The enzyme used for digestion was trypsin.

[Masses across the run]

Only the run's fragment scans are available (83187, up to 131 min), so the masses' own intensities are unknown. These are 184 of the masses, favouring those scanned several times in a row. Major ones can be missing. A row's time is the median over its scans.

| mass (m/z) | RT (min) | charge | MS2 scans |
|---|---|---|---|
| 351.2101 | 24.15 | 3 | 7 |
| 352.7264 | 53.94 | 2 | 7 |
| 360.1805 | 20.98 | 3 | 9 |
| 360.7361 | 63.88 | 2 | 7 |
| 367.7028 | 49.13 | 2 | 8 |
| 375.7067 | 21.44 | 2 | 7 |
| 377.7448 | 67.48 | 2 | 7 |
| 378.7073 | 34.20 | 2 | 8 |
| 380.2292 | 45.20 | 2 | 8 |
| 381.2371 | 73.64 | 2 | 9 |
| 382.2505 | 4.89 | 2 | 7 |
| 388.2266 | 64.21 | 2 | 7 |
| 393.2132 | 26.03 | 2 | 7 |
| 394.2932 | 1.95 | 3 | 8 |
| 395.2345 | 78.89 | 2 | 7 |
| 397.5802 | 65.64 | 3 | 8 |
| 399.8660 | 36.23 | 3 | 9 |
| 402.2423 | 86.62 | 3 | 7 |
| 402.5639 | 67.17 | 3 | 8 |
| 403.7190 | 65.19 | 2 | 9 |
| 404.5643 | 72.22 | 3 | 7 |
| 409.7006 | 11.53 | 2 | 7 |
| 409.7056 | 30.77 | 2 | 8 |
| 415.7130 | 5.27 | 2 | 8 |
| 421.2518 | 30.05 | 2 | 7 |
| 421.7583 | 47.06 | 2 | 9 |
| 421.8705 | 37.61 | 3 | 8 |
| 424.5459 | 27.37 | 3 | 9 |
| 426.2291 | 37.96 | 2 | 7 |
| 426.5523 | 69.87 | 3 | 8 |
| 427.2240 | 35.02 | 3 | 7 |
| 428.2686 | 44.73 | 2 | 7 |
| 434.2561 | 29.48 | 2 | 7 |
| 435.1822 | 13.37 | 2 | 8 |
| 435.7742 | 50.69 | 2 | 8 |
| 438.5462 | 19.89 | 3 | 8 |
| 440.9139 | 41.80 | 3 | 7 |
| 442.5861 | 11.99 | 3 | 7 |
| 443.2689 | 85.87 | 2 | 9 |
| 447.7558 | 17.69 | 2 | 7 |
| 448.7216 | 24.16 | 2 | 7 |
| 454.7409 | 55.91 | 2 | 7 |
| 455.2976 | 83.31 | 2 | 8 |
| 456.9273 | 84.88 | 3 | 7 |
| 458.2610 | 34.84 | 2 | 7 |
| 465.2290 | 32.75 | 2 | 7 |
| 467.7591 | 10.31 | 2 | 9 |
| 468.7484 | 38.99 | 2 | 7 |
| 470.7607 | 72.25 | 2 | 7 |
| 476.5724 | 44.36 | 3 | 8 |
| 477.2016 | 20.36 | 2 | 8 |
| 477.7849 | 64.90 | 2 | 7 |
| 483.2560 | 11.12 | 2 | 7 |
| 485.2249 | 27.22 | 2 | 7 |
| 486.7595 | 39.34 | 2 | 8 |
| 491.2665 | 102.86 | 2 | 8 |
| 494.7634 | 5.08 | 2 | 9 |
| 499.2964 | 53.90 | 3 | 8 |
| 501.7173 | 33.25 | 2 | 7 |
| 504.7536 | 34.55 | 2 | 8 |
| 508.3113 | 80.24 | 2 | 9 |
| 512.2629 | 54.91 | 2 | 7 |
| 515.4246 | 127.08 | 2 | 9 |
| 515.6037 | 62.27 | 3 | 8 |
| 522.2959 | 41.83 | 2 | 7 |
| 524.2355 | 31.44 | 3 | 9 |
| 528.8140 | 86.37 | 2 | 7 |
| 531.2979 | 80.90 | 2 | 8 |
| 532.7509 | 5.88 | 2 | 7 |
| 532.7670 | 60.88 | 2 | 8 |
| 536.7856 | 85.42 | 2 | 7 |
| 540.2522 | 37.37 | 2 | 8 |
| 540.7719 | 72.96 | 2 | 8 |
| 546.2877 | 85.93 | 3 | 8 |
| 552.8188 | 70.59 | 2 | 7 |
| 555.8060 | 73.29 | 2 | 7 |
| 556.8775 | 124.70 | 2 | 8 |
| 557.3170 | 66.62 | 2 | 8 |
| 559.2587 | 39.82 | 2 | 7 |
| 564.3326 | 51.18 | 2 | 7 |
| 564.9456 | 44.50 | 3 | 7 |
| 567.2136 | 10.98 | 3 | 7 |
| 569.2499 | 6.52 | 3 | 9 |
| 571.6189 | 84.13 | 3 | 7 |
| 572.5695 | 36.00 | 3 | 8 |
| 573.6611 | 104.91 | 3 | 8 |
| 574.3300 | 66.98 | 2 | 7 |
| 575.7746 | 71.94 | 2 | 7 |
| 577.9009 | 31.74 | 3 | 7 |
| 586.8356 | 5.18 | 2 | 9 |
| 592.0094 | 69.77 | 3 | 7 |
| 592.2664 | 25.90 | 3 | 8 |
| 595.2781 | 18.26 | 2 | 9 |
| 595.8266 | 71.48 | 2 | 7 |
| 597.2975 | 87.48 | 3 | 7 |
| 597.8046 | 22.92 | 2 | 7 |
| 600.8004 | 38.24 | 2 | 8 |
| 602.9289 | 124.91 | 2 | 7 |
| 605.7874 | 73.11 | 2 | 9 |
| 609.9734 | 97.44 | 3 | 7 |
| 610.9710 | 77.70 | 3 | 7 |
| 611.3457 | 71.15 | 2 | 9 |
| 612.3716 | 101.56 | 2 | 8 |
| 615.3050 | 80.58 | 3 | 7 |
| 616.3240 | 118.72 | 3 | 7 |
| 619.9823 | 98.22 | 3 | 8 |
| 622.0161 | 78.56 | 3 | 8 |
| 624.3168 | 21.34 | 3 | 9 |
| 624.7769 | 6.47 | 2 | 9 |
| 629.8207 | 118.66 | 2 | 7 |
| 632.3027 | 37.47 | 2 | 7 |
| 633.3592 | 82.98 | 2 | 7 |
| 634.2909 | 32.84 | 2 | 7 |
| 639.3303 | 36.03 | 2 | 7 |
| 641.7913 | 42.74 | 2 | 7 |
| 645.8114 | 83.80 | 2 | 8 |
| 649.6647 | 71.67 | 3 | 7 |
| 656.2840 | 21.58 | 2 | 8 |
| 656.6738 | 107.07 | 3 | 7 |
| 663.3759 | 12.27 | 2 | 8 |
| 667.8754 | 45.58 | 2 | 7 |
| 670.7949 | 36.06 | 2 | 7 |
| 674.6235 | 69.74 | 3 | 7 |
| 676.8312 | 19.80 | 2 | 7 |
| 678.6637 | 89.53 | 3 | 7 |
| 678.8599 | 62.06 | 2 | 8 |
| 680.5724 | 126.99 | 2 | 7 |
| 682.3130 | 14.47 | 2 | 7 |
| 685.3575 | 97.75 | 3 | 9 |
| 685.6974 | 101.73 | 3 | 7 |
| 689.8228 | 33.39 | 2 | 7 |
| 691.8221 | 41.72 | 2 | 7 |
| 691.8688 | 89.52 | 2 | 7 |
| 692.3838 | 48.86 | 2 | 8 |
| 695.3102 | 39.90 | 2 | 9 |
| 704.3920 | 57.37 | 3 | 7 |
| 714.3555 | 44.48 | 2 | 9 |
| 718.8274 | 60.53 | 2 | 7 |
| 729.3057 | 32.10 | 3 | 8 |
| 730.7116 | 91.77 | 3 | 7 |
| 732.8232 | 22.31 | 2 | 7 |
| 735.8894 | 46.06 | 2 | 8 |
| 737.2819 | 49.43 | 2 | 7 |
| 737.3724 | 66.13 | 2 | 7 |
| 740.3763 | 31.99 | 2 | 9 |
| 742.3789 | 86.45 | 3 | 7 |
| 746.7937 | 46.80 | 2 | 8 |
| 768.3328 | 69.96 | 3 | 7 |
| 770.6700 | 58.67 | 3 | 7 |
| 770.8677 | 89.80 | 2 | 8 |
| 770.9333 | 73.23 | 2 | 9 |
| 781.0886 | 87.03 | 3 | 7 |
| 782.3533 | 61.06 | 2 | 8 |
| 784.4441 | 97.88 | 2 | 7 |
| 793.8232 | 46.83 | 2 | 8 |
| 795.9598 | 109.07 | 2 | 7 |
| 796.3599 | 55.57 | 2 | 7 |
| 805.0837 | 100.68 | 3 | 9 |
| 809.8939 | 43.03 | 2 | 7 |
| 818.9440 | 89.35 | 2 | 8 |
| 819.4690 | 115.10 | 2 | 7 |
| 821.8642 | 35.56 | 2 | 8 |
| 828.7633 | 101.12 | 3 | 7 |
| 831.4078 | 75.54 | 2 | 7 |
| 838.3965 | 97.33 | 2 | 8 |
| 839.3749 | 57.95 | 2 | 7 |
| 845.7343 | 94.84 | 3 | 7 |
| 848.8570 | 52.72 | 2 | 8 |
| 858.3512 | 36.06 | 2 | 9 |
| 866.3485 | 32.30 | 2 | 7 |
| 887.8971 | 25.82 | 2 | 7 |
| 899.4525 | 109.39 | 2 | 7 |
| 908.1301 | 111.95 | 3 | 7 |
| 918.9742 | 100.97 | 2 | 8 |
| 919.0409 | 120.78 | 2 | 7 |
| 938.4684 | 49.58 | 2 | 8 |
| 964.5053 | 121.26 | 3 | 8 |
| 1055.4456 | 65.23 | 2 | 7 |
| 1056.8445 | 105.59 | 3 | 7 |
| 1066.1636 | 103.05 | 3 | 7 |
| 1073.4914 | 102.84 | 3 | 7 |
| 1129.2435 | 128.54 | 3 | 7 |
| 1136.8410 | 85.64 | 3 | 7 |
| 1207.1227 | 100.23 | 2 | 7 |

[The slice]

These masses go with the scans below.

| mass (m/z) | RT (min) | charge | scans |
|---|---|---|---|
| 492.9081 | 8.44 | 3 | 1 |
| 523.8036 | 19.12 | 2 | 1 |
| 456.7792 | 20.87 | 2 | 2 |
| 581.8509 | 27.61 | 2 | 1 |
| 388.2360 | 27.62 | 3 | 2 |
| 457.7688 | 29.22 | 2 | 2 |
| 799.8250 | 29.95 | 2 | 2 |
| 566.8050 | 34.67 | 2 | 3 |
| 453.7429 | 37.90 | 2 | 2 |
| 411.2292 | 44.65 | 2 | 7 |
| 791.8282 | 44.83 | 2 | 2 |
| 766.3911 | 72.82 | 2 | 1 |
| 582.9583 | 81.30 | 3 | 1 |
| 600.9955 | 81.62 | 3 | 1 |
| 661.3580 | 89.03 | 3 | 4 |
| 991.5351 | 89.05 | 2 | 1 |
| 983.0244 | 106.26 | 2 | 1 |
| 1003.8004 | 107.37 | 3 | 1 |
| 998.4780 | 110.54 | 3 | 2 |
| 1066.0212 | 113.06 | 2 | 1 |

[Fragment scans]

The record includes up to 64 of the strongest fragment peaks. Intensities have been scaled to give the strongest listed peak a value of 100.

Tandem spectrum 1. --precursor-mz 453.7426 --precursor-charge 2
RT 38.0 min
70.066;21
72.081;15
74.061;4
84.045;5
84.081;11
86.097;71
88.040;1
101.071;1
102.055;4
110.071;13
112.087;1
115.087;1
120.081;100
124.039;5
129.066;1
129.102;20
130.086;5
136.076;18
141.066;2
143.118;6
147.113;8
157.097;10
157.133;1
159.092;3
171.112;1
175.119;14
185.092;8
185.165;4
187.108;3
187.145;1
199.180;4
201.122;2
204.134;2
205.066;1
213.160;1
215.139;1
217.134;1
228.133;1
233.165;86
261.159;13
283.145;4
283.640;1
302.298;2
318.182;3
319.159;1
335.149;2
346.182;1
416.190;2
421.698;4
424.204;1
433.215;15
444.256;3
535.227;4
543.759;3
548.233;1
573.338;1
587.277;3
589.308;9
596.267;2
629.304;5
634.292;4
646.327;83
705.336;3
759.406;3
Top candidate: FLGGVSGNR
Estimated probability: 98%
Fragment ions: V immonium 72.081, L/I immonium 86.097, R-NH3 immonium 112.087, F immonium 120.081, int(GV-CO) 129.102, int(LG-CO) 143.118, int(GV) 157.097, int(LG) 171.112, y1 175.119, int(VS) 187.108, int(LGG) 228.133, a2 233.165, b2 261.159, b3 318.182, y3 346.182, y4-NH3 416.190, y4 433.215, y6 589.308, y7-NH3 629.304, y7 646.327, y8 759.406

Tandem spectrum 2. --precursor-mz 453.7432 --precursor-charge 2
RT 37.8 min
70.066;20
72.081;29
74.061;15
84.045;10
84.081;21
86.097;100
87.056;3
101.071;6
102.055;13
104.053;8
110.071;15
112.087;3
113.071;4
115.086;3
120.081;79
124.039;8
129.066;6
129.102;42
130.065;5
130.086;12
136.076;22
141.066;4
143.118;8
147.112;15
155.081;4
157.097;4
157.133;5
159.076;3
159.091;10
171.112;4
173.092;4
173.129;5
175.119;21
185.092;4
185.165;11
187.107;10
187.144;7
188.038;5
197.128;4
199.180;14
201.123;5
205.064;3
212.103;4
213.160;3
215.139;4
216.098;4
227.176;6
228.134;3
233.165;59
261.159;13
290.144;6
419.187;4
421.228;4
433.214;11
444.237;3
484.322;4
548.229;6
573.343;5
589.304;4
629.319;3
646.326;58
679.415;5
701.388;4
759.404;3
Same precursor as scan 1 and at about the same time. The peaks in common include scan 1's b2, y1, y4, y6, y7 and y8.
Top candidate: FLGGVSGNR
Estimated probability: 98%
Fragment ions: V immonium 72.081, L/I immonium 86.097, N immonium 87.056, R-NH3 immonium 112.087, F immonium 120.081, int(GV-CO) 129.102, int(LG-CO) 143.118, int(GV) 157.097, int(LG) 171.112, y1 175.119, int(VS) 187.107, int(LGG) 228.134, a2 233.165, b2 261.159, y4 433.214, y6 589.304, y7 646.326, y8 759.404

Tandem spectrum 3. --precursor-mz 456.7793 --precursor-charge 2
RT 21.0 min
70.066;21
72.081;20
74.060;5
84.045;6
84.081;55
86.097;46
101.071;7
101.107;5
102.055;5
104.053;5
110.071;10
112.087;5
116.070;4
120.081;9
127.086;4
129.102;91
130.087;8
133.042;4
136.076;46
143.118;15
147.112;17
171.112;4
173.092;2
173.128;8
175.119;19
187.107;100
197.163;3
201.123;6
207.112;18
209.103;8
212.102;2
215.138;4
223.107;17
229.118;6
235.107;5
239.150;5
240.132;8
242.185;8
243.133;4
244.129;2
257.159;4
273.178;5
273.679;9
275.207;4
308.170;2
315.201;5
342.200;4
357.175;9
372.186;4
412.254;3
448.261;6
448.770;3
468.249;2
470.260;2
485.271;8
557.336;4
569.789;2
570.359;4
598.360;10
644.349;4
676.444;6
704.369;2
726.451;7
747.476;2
Top candidate: KQDILKPA
Estimated probability: 98%
Fragment ions: P immonium 70.066, Q-NH3 immonium 84.045, K-NH3 immonium 84.081, L/I immonium 86.097, Q immonium 101.071, a1 101.107, y2 187.107, b2-H2O 239.150, b2-NH3 240.132, b2 257.159, y3 315.201, int(DIL) 342.200, int(QDI) 357.175, b3 372.186, b7²⁺ 412.254, parent-NH3²⁺ 448.261, b4-NH3 468.249, int(QDIL) 470.260, b4 485.271, a5 570.359, b5 598.360, b6 726.451

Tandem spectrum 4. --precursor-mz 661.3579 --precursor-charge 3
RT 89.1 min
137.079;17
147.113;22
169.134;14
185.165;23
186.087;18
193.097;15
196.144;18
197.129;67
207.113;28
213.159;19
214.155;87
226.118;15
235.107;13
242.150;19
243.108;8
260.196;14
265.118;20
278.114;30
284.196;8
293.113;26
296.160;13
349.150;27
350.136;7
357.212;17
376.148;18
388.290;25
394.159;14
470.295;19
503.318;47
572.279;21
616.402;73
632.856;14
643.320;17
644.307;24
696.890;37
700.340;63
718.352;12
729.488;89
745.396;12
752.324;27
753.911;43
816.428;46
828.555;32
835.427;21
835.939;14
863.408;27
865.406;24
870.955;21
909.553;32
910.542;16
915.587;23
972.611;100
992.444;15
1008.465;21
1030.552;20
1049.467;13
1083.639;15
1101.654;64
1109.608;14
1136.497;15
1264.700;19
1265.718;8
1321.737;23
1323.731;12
Top candidate: QIAYNAGYEGSVIIDKLK
Estimated probability: 99%
Fragment ions: y1 147.113, int(VI-CO) 185.165, int(NA) 186.087, int(AY-CO) 207.113, int(VI) 213.159, a2 214.155, int(AY) 235.107, b2 242.150, int(NAG) 243.108, y2 260.196, int(YE-CO) 265.118, int(YN) 278.114, int(YE) 293.113, b3-NH3 296.160, int(AYN) 349.150, int(GYE) 350.136, int(IDK) 357.212, y3 388.290, int(IIDK) 470.295, y4 503.318, b5-H2O 572.279, y5 616.402, y11²⁺ 632.856, b6-H2O 643.320, b6-NH3 644.307, y13²⁺ 696.890, b7-H2O 700.340, b7 718.352, y6 729.488, y14-NH3²⁺ 745.396, y14²⁺ 753.911, y7 828.555, b8-H2O 863.408, y16²⁺ 870.955, y8 915.587, y9 972.611, b9-H2O 992.444, b10-H2O 1049.467, y10-H2O 1083.639, y10 1101.654, b11-H2O 1136.497, y12 1321.737

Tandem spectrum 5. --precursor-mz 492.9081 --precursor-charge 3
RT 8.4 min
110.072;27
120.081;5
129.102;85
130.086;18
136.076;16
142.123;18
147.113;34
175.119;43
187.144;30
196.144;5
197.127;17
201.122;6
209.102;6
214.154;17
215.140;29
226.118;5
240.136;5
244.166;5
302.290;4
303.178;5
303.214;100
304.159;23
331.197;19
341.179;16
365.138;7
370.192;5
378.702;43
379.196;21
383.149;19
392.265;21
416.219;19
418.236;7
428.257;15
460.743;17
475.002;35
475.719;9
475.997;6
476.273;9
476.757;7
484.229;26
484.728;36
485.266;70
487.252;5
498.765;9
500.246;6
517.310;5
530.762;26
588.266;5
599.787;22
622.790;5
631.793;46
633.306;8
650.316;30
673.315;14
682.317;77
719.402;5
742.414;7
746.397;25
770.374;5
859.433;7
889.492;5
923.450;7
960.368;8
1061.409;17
Top candidate: ITSDHGM[Oxidation]TTVDKR
Estimated probability: 99%
Fragment ions: H immonium 110.072, y1 175.119, a2 187.144, b2-H2O 197.127, b2 215.140, y2 303.214, y3 418.236, y9-CH4SO²⁺ 498.765, y4 517.310, y9²⁺ 530.762, y11-H2O²⁺ 622.790, y11²⁺ 631.793, y12-CH4SO²⁺ 650.316, y12-H2O²⁺ 673.315, y12²⁺ 682.317, y6 719.402, y8 923.450

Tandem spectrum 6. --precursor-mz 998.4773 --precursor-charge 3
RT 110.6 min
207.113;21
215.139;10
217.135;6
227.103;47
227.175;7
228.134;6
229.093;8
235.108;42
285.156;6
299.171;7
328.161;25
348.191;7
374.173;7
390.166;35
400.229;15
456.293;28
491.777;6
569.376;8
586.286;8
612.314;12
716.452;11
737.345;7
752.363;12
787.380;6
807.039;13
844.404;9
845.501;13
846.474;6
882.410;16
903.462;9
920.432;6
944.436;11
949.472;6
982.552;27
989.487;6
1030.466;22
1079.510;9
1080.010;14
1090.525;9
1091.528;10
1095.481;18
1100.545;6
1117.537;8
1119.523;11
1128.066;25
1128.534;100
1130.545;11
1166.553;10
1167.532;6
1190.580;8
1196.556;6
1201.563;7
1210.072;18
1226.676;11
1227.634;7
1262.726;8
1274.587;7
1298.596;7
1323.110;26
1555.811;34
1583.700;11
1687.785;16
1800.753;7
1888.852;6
Top candidate: AYIPEYPVGDAEDC[Carbamidomethyl]ADMIHEFLPIAR at M+1
Estimated probability: 90%
Fragment ions: a2 207.113, int(PE) 227.103, b2 235.108, b3 348.191, int(PEY) 390.166, y4 456.293, y8²⁺ 491.777, y5 569.376, int(PEYPV) 586.286, y6 716.452, b6 737.345, y14²⁺ 844.404, y7 845.501, y23³⁺ 882.410, y16²⁺ 944.436, y8 982.552, y18²⁺ 1030.466, y19²⁺ 1080.010, y20-H2O²⁺ 1119.523, y20²⁺ 1128.534, y21-NH3²⁺ 1201.563, y21²⁺ 1210.072, y10 1226.676, y22²⁺ 1274.587, y23²⁺ 1323.110, y14 1687.785

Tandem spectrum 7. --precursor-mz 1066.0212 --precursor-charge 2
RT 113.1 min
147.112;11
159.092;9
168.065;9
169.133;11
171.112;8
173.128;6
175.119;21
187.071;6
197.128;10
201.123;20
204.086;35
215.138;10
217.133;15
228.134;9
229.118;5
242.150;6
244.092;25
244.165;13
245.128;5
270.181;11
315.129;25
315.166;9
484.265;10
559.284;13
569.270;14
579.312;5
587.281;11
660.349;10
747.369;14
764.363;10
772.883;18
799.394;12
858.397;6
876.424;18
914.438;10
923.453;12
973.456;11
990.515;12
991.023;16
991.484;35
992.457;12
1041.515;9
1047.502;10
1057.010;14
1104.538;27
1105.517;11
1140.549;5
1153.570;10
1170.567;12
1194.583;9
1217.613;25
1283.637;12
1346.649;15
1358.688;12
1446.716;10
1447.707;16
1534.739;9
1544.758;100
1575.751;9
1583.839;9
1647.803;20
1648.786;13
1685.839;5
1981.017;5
Top candidate: VGEGPFPTELLDESGEWLR
Estimated probability: 98%
Fragment ions: W immonium 159.092, y1 175.119, int(GE) 187.071, int(LD-CO) 201.123, int(PF-CO) 217.133, int(LD) 229.118, int(GEG) 244.092, int(PF) 245.128, a6 559.284, b6-H2O 569.270, b6 587.281, y5 660.349, y6 747.369, y13-NH3²⁺ 764.363, y13²⁺ 772.883, y7 876.424, y16²⁺ 923.453, parent-H2O²⁺ 1057.010, y9 1104.538, y10 1217.613, y11 1346.649, y12 1447.707, y13 1544.758

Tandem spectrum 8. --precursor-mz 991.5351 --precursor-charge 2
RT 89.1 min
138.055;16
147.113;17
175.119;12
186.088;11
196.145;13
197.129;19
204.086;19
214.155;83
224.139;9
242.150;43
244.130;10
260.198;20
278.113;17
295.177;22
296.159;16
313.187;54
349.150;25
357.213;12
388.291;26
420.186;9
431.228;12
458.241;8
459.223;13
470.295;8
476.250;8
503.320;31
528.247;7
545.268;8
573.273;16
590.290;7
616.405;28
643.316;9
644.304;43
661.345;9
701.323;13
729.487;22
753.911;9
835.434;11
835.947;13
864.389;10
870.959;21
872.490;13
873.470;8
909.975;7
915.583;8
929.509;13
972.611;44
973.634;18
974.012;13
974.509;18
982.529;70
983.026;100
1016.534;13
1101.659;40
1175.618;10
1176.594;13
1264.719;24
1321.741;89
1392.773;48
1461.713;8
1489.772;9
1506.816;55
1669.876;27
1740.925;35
Same neutral mass as scan 4, in a different charge state and at about the same time. Recurring here: scan 4's y5, y6, y8, y9, y10, y12, y14²⁺ and y16²⁺.
Top candidate: QIAYNAGYEGSVIIDKLK
Estimated probability: 99%
Fragment ions: y1 147.113, int(NA) 186.088, a2 214.155, b2-H2O 224.139, b2 242.150, int(DK) 244.130, y2 260.198, int(YN) 278.113, b3-H2O 295.177, b3-NH3 296.159, b3 313.187, int(AYN) 349.150, int(IDK) 357.213, y3 388.291, int(AYNA) 420.186, b4-H2O 458.241, b4-NH3 459.223, int(IIDK) 470.295, b4 476.250, y4 503.320, b5-NH3 573.273, b5 590.290, y5 616.405, b6-H2O 643.316, b6-NH3 644.304, b7-NH3 701.323, y6 729.487, y14²⁺ 753.911, y15²⁺ 835.434, b8-NH3 864.389, y16²⁺ 870.959, b17-NH3²⁺ 909.975, y8 915.583, y9 972.611, parent-H2O²⁺ 982.529, parent-NH3²⁺ 983.026, y10 1101.659, y11 1264.719, y12 1321.741, y13 1392.773, y14-NH3 1489.772, y14 1506.816, y15 1669.876, y16 1740.925

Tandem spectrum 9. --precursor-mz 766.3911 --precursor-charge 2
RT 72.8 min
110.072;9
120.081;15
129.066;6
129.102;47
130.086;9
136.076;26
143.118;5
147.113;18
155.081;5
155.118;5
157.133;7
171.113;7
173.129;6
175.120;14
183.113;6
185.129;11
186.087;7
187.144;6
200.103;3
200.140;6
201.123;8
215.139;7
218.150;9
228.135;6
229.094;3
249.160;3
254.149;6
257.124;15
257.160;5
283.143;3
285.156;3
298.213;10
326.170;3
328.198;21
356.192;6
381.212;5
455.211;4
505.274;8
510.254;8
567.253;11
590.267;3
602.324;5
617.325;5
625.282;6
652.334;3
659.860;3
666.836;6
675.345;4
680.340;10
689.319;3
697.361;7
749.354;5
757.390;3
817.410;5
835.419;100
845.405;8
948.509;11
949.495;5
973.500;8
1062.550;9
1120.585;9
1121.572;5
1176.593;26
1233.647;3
Top candidate: AGAGVNNIPVKEYAE
Estimated probability: 98%
Fragment ions: b2 129.066, Y immonium 136.076, int(GAG) 186.087, b3 200.103, int(AGV) 228.135, b4 257.124, int(GAGV) 285.156, a5 328.198, b5 356.192, b7-NH3 567.253, int(PVKEY) 617.325, y12²⁺ 666.836, b8-NH3 680.340, b8 697.361, parent-H2O²⁺ 757.390, y7-H2O 817.410, y7 835.419, y8 948.509, y9 1062.550, y10 1176.593

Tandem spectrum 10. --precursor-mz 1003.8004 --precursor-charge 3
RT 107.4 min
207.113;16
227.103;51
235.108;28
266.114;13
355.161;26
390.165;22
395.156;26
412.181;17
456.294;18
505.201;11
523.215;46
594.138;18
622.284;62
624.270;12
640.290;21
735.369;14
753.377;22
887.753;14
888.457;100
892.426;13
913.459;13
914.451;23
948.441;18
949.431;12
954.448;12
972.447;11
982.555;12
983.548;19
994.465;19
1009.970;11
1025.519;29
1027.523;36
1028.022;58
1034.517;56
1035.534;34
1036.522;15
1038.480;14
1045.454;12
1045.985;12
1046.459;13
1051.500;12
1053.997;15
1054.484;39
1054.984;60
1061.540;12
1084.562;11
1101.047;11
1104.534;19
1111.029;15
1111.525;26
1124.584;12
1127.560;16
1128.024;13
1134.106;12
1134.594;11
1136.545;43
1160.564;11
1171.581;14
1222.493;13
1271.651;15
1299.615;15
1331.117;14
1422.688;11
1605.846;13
Top candidate: AYIPEYPVGDAEDC[Carbamidomethyl]ADM[Oxidation]IHEFLPIAR at M+1
Estimated probability: 80%
Fragment ions: a2 207.113, b2 235.108, y4 456.294, y23³⁺ 887.753, y8 982.555, y17²⁺ 1009.970, y18²⁺ 1038.480, y20-CH4SO²⁺ 1104.534, y20-NH3²⁺ 1128.024, y20²⁺ 1136.545, y23²⁺ 1331.117

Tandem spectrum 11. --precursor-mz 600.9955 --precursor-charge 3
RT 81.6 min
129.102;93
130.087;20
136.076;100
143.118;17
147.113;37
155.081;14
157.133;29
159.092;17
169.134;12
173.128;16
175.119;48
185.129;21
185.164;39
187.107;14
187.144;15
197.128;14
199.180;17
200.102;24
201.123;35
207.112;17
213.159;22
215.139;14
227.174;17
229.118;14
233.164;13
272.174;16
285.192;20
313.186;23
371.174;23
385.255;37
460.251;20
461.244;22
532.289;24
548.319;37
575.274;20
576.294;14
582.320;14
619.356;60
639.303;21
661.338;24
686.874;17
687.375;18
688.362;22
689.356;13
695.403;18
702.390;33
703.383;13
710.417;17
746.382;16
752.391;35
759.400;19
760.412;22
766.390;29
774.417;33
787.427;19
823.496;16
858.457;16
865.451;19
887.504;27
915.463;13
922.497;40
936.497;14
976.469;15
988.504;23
Top candidate: ITGHTELIGLM[Oxidation]AYPIR
Estimated probability: 99%
Fragment ions: Y immonium 136.076, y1 175.119, a2 187.144, b2-H2O 197.128, b2 215.139, y3 385.255, y4 548.319, y5 619.356, b6 639.303, y12-NH3²⁺ 688.362, y6-CH4SO 702.390, b7 752.391, y6 766.390, b9 922.497, y8 936.497

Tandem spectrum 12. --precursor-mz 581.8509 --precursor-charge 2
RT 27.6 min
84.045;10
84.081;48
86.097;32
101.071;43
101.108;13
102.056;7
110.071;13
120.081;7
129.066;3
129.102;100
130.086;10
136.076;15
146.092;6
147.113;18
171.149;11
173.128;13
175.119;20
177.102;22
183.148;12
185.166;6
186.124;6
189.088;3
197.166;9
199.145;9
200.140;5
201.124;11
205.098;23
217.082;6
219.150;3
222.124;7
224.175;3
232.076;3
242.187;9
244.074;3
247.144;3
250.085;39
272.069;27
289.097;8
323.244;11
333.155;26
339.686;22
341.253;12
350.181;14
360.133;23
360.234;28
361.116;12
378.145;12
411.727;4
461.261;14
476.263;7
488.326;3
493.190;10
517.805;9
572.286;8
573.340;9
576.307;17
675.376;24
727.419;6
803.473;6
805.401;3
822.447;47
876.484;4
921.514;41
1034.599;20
Top candidate: KLVFVTDKGR
Estimated probability: 99%
Fragment ions: K-NH3 immonium 84.081, L/I immonium 86.097, a1 101.108, F immonium 120.081, y1 175.119, b2-H2O 224.175, b2 242.187, b3-H2O 323.244, b3 341.253, y3 360.234, y7²⁺ 411.727, y8²⁺ 461.261, b4 488.326, y9²⁺ 517.805, parent-NH3²⁺ 573.340, y5 576.307, y6 675.376, b7 803.473, y7 822.447, y8 921.514, y9 1034.599

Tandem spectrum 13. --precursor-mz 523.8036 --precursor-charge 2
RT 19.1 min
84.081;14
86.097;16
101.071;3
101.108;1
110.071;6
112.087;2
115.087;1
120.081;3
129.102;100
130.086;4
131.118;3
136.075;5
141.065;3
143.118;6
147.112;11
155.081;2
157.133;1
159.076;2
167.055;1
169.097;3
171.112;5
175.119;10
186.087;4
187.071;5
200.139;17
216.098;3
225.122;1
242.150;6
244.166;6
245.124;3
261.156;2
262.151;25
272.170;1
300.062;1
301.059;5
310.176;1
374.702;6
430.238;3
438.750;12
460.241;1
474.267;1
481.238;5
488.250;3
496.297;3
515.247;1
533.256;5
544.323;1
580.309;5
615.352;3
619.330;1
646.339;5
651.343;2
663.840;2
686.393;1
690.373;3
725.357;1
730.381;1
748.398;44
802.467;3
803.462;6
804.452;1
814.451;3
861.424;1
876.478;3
Top candidate: VAKPAVGYGGK
Estimated probability: 99%
Fragment ions: K-NH3 immonium 84.081, K immonium 101.108, y1-H2O 129.102, y1-NH3 130.086, Y immonium 136.075, a2 143.118, y1 147.112, b2 171.112, y3 261.156, y8²⁺ 374.702, y9-NH3²⁺ 430.238, y9²⁺ 438.750, y10²⁺ 474.267, y5 481.238, int(PAVGY) 488.250, y6 580.309, y7 651.343, y8 748.398

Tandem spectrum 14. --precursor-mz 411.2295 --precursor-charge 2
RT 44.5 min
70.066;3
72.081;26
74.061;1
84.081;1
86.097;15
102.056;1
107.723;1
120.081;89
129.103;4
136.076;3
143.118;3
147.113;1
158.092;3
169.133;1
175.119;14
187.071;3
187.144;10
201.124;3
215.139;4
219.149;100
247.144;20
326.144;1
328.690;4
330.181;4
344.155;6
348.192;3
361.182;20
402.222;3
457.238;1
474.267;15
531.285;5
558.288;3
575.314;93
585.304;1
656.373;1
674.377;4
Top candidate: FVTIGER
Estimated probability: 99%
Fragment ions: V immonium 72.081, T immonium 74.061, L/I immonium 86.097, E immonium 102.056, F immonium 120.081, y1-NH3 158.092, y1 175.119, int(GE) 187.071, int(TI-CO) 187.144, int(VT) 201.124, int(TI) 215.139, a2 219.149, b2 247.144, y6-H2O²⁺ 328.690, b3-H2O 330.181, y3-NH3 344.155, b3 348.192, y3 361.182, parent-H2O²⁺ 402.222, y4-NH3 457.238, y4 474.267, y5-NH3 558.288, y5 575.314, y6-H2O 656.373, y6 674.377

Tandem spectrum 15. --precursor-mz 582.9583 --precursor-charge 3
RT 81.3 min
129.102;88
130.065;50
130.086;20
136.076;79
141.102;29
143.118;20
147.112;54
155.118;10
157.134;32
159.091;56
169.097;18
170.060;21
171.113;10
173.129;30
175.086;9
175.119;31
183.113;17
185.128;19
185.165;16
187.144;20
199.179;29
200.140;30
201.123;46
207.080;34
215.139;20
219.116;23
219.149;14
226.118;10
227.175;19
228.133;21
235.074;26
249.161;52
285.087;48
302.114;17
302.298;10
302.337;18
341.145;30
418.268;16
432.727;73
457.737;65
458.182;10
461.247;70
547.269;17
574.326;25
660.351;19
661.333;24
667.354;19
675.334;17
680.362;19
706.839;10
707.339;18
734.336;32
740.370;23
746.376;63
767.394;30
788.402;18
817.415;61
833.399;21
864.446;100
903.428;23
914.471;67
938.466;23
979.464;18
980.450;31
Top candidate: YIGADVDVPAGDIGTGAR
Estimated probability: 90%
Fragment ions: Y immonium 136.076, y1 175.119, int(PAG) 226.118, a2 249.161, int(PAGD) 341.145, y10²⁺ 457.737, y5 461.247, y6 574.326, y15²⁺ 707.339, b7 734.336, y8 746.376, y9 817.415, b8 833.399, y10 914.471

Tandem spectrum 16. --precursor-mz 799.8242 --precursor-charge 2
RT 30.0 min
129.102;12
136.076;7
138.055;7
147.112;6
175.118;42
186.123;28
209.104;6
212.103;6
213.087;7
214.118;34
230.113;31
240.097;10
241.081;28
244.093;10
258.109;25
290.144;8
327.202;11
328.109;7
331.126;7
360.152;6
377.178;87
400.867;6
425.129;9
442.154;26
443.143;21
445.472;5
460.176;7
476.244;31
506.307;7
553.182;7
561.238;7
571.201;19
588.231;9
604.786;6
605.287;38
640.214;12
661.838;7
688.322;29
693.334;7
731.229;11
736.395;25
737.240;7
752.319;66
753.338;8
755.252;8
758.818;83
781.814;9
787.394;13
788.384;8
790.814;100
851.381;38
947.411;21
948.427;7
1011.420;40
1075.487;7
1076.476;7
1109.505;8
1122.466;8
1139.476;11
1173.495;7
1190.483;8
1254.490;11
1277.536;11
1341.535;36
Top candidate: QESDQC[Carbamidomethyl]VM[Oxidation]EVSDR
Estimated probability: 99%
Fragment ions: y1 175.118, a2 230.113, b2-H2O 240.097, b2-NH3 241.081, int(DQ) 244.093, b2 258.109, y2 290.144, b3-NH3 328.109, int(SDQ) 331.126, y3-NH3 360.152, y3 377.178, b4-H2O 442.154, b4-NH3 443.143, y4 476.244, y9-H2O²⁺ 561.238, b5-NH3 571.201, b5 588.231, y5 605.287, y6-CH4SO 688.322, b6-NH3 731.229, y6 752.319, y7-CH4SO 787.394, parent-H2O²⁺ 790.814, y7 851.381, y8 1011.420, y9-CH4SO 1075.487, y9-NH3 1122.466, y9 1139.476, y10 1254.490, y11-CH4SO 1277.536, y11 1341.535

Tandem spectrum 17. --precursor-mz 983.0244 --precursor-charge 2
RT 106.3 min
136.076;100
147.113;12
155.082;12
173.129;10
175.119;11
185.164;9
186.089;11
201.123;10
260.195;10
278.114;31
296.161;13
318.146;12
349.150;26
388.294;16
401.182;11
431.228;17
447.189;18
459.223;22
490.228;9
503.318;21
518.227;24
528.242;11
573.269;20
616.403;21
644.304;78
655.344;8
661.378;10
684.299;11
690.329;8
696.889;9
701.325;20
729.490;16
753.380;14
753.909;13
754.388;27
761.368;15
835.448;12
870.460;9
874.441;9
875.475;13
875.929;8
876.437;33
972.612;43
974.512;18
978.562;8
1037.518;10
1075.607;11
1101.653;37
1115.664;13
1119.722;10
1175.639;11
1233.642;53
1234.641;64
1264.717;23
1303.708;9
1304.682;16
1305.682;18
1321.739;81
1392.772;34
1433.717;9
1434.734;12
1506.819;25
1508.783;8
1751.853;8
Relative to scan 4, this peptide measures about 17.02 Da lighter. Shared peaks include scan 4's y4, y5, y6, y9, y10, y12, y13²⁺ and y14²⁺. Moved by the same mass: that scan's b7 to 701.325.
Top candidate: [Gln->pyro-Glu]-QIAYNAGYEGSVIIDKLK
Estimated probability: 99%
Fragment ions: Y immonium 136.076, y1 147.113, int(NA) 186.089, y2 260.195, int(YN) 278.114, b3 296.161, int(AYN) 349.150, y3 388.294, a4 431.228, b4 459.223, y4 503.318, b5 573.269, y5 616.403, b6 644.304, y12²⁺ 661.378, b7-NH3 684.299, y13²⁺ 696.889, b7 701.325, y6 729.490, y14²⁺ 753.909, y15²⁺ 835.448, y9 972.612, parent-NH3²⁺ 974.512, y10 1101.653, y11 1264.717, y12 1321.739, y13 1392.772, y14 1506.819

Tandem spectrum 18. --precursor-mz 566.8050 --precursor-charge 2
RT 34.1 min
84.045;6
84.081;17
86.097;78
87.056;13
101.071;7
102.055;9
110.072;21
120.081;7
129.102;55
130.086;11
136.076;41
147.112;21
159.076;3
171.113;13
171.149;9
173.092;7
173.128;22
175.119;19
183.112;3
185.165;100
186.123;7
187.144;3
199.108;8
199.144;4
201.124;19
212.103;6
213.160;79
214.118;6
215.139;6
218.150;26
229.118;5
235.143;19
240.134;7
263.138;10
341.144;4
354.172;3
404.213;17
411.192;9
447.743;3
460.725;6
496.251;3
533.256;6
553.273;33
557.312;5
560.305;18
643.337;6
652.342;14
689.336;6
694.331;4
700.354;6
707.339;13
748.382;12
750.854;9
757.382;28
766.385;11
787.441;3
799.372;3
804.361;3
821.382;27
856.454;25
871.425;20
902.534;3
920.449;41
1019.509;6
Top candidate: IVVNM[Oxidation]GVGEAK
Estimated probability: 99%
Fragment ions: E-H2O immonium 84.045, K-NH3 immonium 84.081, L/I immonium 86.097, N immonium 87.056, E immonium 102.055, y1-H2O 129.102, y1-NH3 130.086, y1 147.112, int(VV-CO) 171.149, a2 185.165, int(VN-CO) 186.123, int(VV) 199.144, y2-NH3 201.124, b2 213.160, int(VN) 214.118, y2 218.150, y7²⁺ 354.172, y4 404.213, y8²⁺ 411.192, y9²⁺ 460.725, y6 560.305, y7-CH4SO 643.337, y7-H2O 689.336, y7 707.339, y8-CH4SO 757.382, y8-NH3 804.361, y8 821.382, y9-CH4SO 856.454, y9 920.449, y10 1019.509

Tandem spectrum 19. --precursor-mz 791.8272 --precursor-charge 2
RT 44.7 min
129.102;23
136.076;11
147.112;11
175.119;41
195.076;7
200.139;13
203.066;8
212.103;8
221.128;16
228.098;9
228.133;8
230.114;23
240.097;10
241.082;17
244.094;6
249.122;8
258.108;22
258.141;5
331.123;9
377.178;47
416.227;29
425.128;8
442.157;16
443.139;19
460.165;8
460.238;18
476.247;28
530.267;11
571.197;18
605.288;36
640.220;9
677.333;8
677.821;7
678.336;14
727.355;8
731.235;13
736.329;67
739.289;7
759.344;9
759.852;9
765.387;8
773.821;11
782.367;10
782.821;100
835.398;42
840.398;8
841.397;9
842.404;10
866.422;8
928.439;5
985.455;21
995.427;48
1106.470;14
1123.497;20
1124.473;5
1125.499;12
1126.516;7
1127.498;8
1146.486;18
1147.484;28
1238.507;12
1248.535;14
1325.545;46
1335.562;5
Against scan 16, the neutral mass is about 15.99 Da lighter. The peaks in common include that scan's b2, y1, y3, y4 and y5. Moved by the same mass: scan 16's y6 to 736.329, y7 to 835.398, y8 to 995.427, y10 to 1238.507, y11 to 1325.545.
Top candidate: QESDQC[Carbamidomethyl]VMEVSDR
Estimated probability: 99%
Fragment ions: y1 175.119, int(SD) 203.066, a2 230.114, b2-H2O 240.097, b2-NH3 241.082, int(DQ) 244.094, b2 258.108, int(SDQ) 331.123, y3 377.178, b4-H2O 442.157, b4-NH3 443.139, b4 460.165, y4 476.247, b5-NH3 571.197, y5 605.288, b6-NH3 731.235, y6 736.329, parent-H2O²⁺ 782.821, y7 835.398, y8 995.427, y10 1238.507, y11 1325.545

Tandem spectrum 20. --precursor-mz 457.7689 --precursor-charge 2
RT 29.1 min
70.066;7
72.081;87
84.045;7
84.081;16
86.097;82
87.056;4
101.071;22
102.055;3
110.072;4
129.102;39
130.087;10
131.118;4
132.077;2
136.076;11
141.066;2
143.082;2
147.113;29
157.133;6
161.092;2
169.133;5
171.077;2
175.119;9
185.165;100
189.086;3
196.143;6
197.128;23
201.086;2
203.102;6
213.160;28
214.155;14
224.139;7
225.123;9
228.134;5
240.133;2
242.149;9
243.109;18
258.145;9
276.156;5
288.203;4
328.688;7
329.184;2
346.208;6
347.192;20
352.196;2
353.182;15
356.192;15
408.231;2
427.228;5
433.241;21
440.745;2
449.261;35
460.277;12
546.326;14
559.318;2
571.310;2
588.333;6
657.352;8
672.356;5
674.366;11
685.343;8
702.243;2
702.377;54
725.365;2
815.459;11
Top candidate: VLNQIAEK
Estimated probability: 99%
Fragment ions: V immonium 72.081, E-H2O immonium 84.045, K-NH3 immonium 84.081, L/I immonium 86.097, N immonium 87.056, Q immonium 101.071, E immonium 102.055, y1-H2O 129.102, y1-NH3 130.087, y1 147.113, a2 185.165, int(AE) 201.086, b2 213.160, int(QI-CO) 214.155, int(LN) 228.134, int(QI) 242.149, int(NQ) 243.109, y2-H2O 258.145, y2 276.156, y3-H2O 329.184, y3 347.192, int(LNQ) 356.192, y7²⁺ 408.231, int(NQIA) 427.228, parent-NH3²⁺ 449.261, y4 460.277, y5-NH3 571.310, y5 588.333, y6-NH3 685.343, y6 702.377, y7 815.459

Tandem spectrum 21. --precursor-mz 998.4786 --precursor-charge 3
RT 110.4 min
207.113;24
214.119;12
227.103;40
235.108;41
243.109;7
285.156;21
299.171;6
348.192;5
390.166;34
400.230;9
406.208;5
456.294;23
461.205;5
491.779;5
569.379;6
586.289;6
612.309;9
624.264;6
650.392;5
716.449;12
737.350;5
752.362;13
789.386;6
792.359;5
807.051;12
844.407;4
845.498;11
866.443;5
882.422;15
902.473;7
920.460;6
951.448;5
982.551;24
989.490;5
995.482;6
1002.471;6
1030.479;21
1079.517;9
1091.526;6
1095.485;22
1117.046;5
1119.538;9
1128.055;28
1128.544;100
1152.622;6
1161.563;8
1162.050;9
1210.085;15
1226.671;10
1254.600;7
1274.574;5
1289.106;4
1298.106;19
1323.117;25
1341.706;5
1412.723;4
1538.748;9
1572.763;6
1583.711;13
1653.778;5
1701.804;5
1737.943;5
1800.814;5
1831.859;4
Top candidate: AYIPEYPVGDAEDC[Carbamidomethyl]ADMIHEFLPIAR at M+1
Estimated probability: 90%
Fragment ions: a2 207.113, int(PE) 227.103, b2 235.108, b3 348.192, int(PEY) 390.166, y4 456.294, y8²⁺ 491.779, y5 569.379, int(PEYPV) 586.289, y6 716.449, b6 737.350, y14²⁺ 844.407, y7 845.498, y8 982.551, y18²⁺ 1030.479, y20-H2O²⁺ 1119.538, y20²⁺ 1128.544, y10 1226.671, y22²⁺ 1274.574, y23²⁺ 1323.117, y11 1341.706, y12 1412.723, y13 1572.763

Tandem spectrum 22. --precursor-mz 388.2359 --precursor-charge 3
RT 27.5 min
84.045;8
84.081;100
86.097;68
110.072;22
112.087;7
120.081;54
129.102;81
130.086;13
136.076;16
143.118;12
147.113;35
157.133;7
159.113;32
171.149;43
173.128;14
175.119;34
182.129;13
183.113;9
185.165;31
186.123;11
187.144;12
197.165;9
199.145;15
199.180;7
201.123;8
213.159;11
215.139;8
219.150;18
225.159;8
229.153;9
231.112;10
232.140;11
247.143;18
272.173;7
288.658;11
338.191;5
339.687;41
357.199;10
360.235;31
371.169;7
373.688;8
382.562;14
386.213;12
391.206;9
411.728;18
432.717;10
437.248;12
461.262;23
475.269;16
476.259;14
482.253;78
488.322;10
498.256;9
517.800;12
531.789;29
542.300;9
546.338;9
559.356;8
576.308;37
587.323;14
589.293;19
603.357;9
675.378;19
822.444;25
Same neutral mass as scan 12, in a different charge state and at about the same time. The peaks in common include that scan's y1, y3, y5, y6, y7, y7²⁺, y8²⁺ and y9²⁺.
Top candidate: KLVFVTDKGR
Estimated probability: 99%
Fragment ions: K-NH3 immonium 84.081, L/I immonium 86.097, R-NH3 immonium 112.087, F immonium 120.081, y1 175.119, b2-NH3 225.159, y2 232.140, y5²⁺ 288.658, y6²⁺ 338.191, y3 360.235, parent-NH3³⁺ 382.562, y7²⁺ 411.728, y8²⁺ 461.262, b4 488.322, y9²⁺ 517.800, y5 576.308, y6 675.378, y7 822.444

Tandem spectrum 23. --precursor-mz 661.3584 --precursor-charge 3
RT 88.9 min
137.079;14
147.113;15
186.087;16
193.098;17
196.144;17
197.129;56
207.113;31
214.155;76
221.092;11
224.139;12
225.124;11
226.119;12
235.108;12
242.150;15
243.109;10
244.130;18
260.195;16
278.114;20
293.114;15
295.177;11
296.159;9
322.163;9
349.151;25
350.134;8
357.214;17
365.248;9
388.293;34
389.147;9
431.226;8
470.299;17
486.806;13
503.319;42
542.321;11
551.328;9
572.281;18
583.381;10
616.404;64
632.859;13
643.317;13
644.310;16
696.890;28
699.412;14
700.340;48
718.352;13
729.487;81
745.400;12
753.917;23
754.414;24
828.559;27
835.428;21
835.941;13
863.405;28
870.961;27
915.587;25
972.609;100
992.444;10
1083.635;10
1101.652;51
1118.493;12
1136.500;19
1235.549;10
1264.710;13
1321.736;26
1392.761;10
The same precursor as scan 4 and at about the same time. Shared peaks include that scan's y8, y9, y10, y11²⁺, y12, y13²⁺, y14²⁺ and y16²⁺.
Top candidate: QIAYNAGYEGSVIIDKLK
Estimated probability: 99%
Fragment ions: y1 147.113, int(NA) 186.087, int(GY-CO) 193.098, int(AY-CO) 207.113, a2 214.155, int(GY) 221.092, b2-H2O 224.139, b2-NH3 225.124, int(AY) 235.108, b2 242.150, int(NAG) 243.109, int(DK) 244.130, y2 260.195, int(YN) 278.114, int(YE) 293.114, b3-H2O 295.177, b3-NH3 296.159, int(AYN) 349.151, int(GYE) 350.134, int(IDK) 357.214, y6²⁺ 365.248, y3 388.293, int(IIDK) 470.299, y9²⁺ 486.806, y4 503.319, y10-H2O²⁺ 542.321, y10²⁺ 551.328, b5-H2O 572.281, y5 616.404, y11²⁺ 632.859, b6-H2O 643.317, b6-NH3 644.310, y13²⁺ 696.890, b7-H2O 700.340, b7 718.352, y6 729.487, y14-NH3²⁺ 745.400, y14²⁺ 753.917, y14²⁺ isotope 754.414, y7 828.559, b8-H2O 863.405, y16²⁺ 870.961, y8 915.587, y9 972.609, b9-H2O 992.444, y10-H2O 1083.635, y10 1101.652, b11-H2O 1136.500, y11 1264.710, y12 1321.736, y13 1392.761

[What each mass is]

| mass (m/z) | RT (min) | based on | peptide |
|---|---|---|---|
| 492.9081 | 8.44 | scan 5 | ITSDHGM[Oxidation]TTVDKR |
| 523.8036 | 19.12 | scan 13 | VAKPAVGYGGK |
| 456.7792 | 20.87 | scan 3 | KQDILKPA |
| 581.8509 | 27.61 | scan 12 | KLVFVTDKGR |
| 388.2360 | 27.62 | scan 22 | KLVFVTDKGR |
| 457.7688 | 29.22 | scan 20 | VLNQIAEK |
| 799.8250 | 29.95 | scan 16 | QESDQC[Carbamidomethyl]VM[Oxidation]EVSDR |
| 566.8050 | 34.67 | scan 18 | IVVNM[Oxidation]GVGEAK |
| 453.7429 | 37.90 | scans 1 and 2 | FLGGVSGNR |
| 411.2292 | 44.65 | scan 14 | FVTIGER |
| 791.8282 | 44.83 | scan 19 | QESDQC[Carbamidomethyl]VMEVSDR |
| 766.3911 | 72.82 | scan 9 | AGAGVNNIPVKEYAE |
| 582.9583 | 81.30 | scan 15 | YIGADVDVPAGDIGTGAR |
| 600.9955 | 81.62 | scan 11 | ITGHTELIGLM[Oxidation]AYPIR |
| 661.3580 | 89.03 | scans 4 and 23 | QIAYNAGYEGSVIIDKLK |
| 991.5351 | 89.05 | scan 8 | QIAYNAGYEGSVIIDKLK |
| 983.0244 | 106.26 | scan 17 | [Gln->pyro-Glu]-QIAYNAGYEGSVIIDKLK |
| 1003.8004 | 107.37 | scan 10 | AYIPEYPVGDAEDC[Carbamidomethyl]ADM[Oxidation]IHEFLPIAR at M+1 (uncertain) |
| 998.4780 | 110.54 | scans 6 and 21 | AYIPEYPVGDAEDC[Carbamidomethyl]ADMIHEFLPIAR at M+1 |
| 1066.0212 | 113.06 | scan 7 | VGEGPFPTELLDESGEWLR |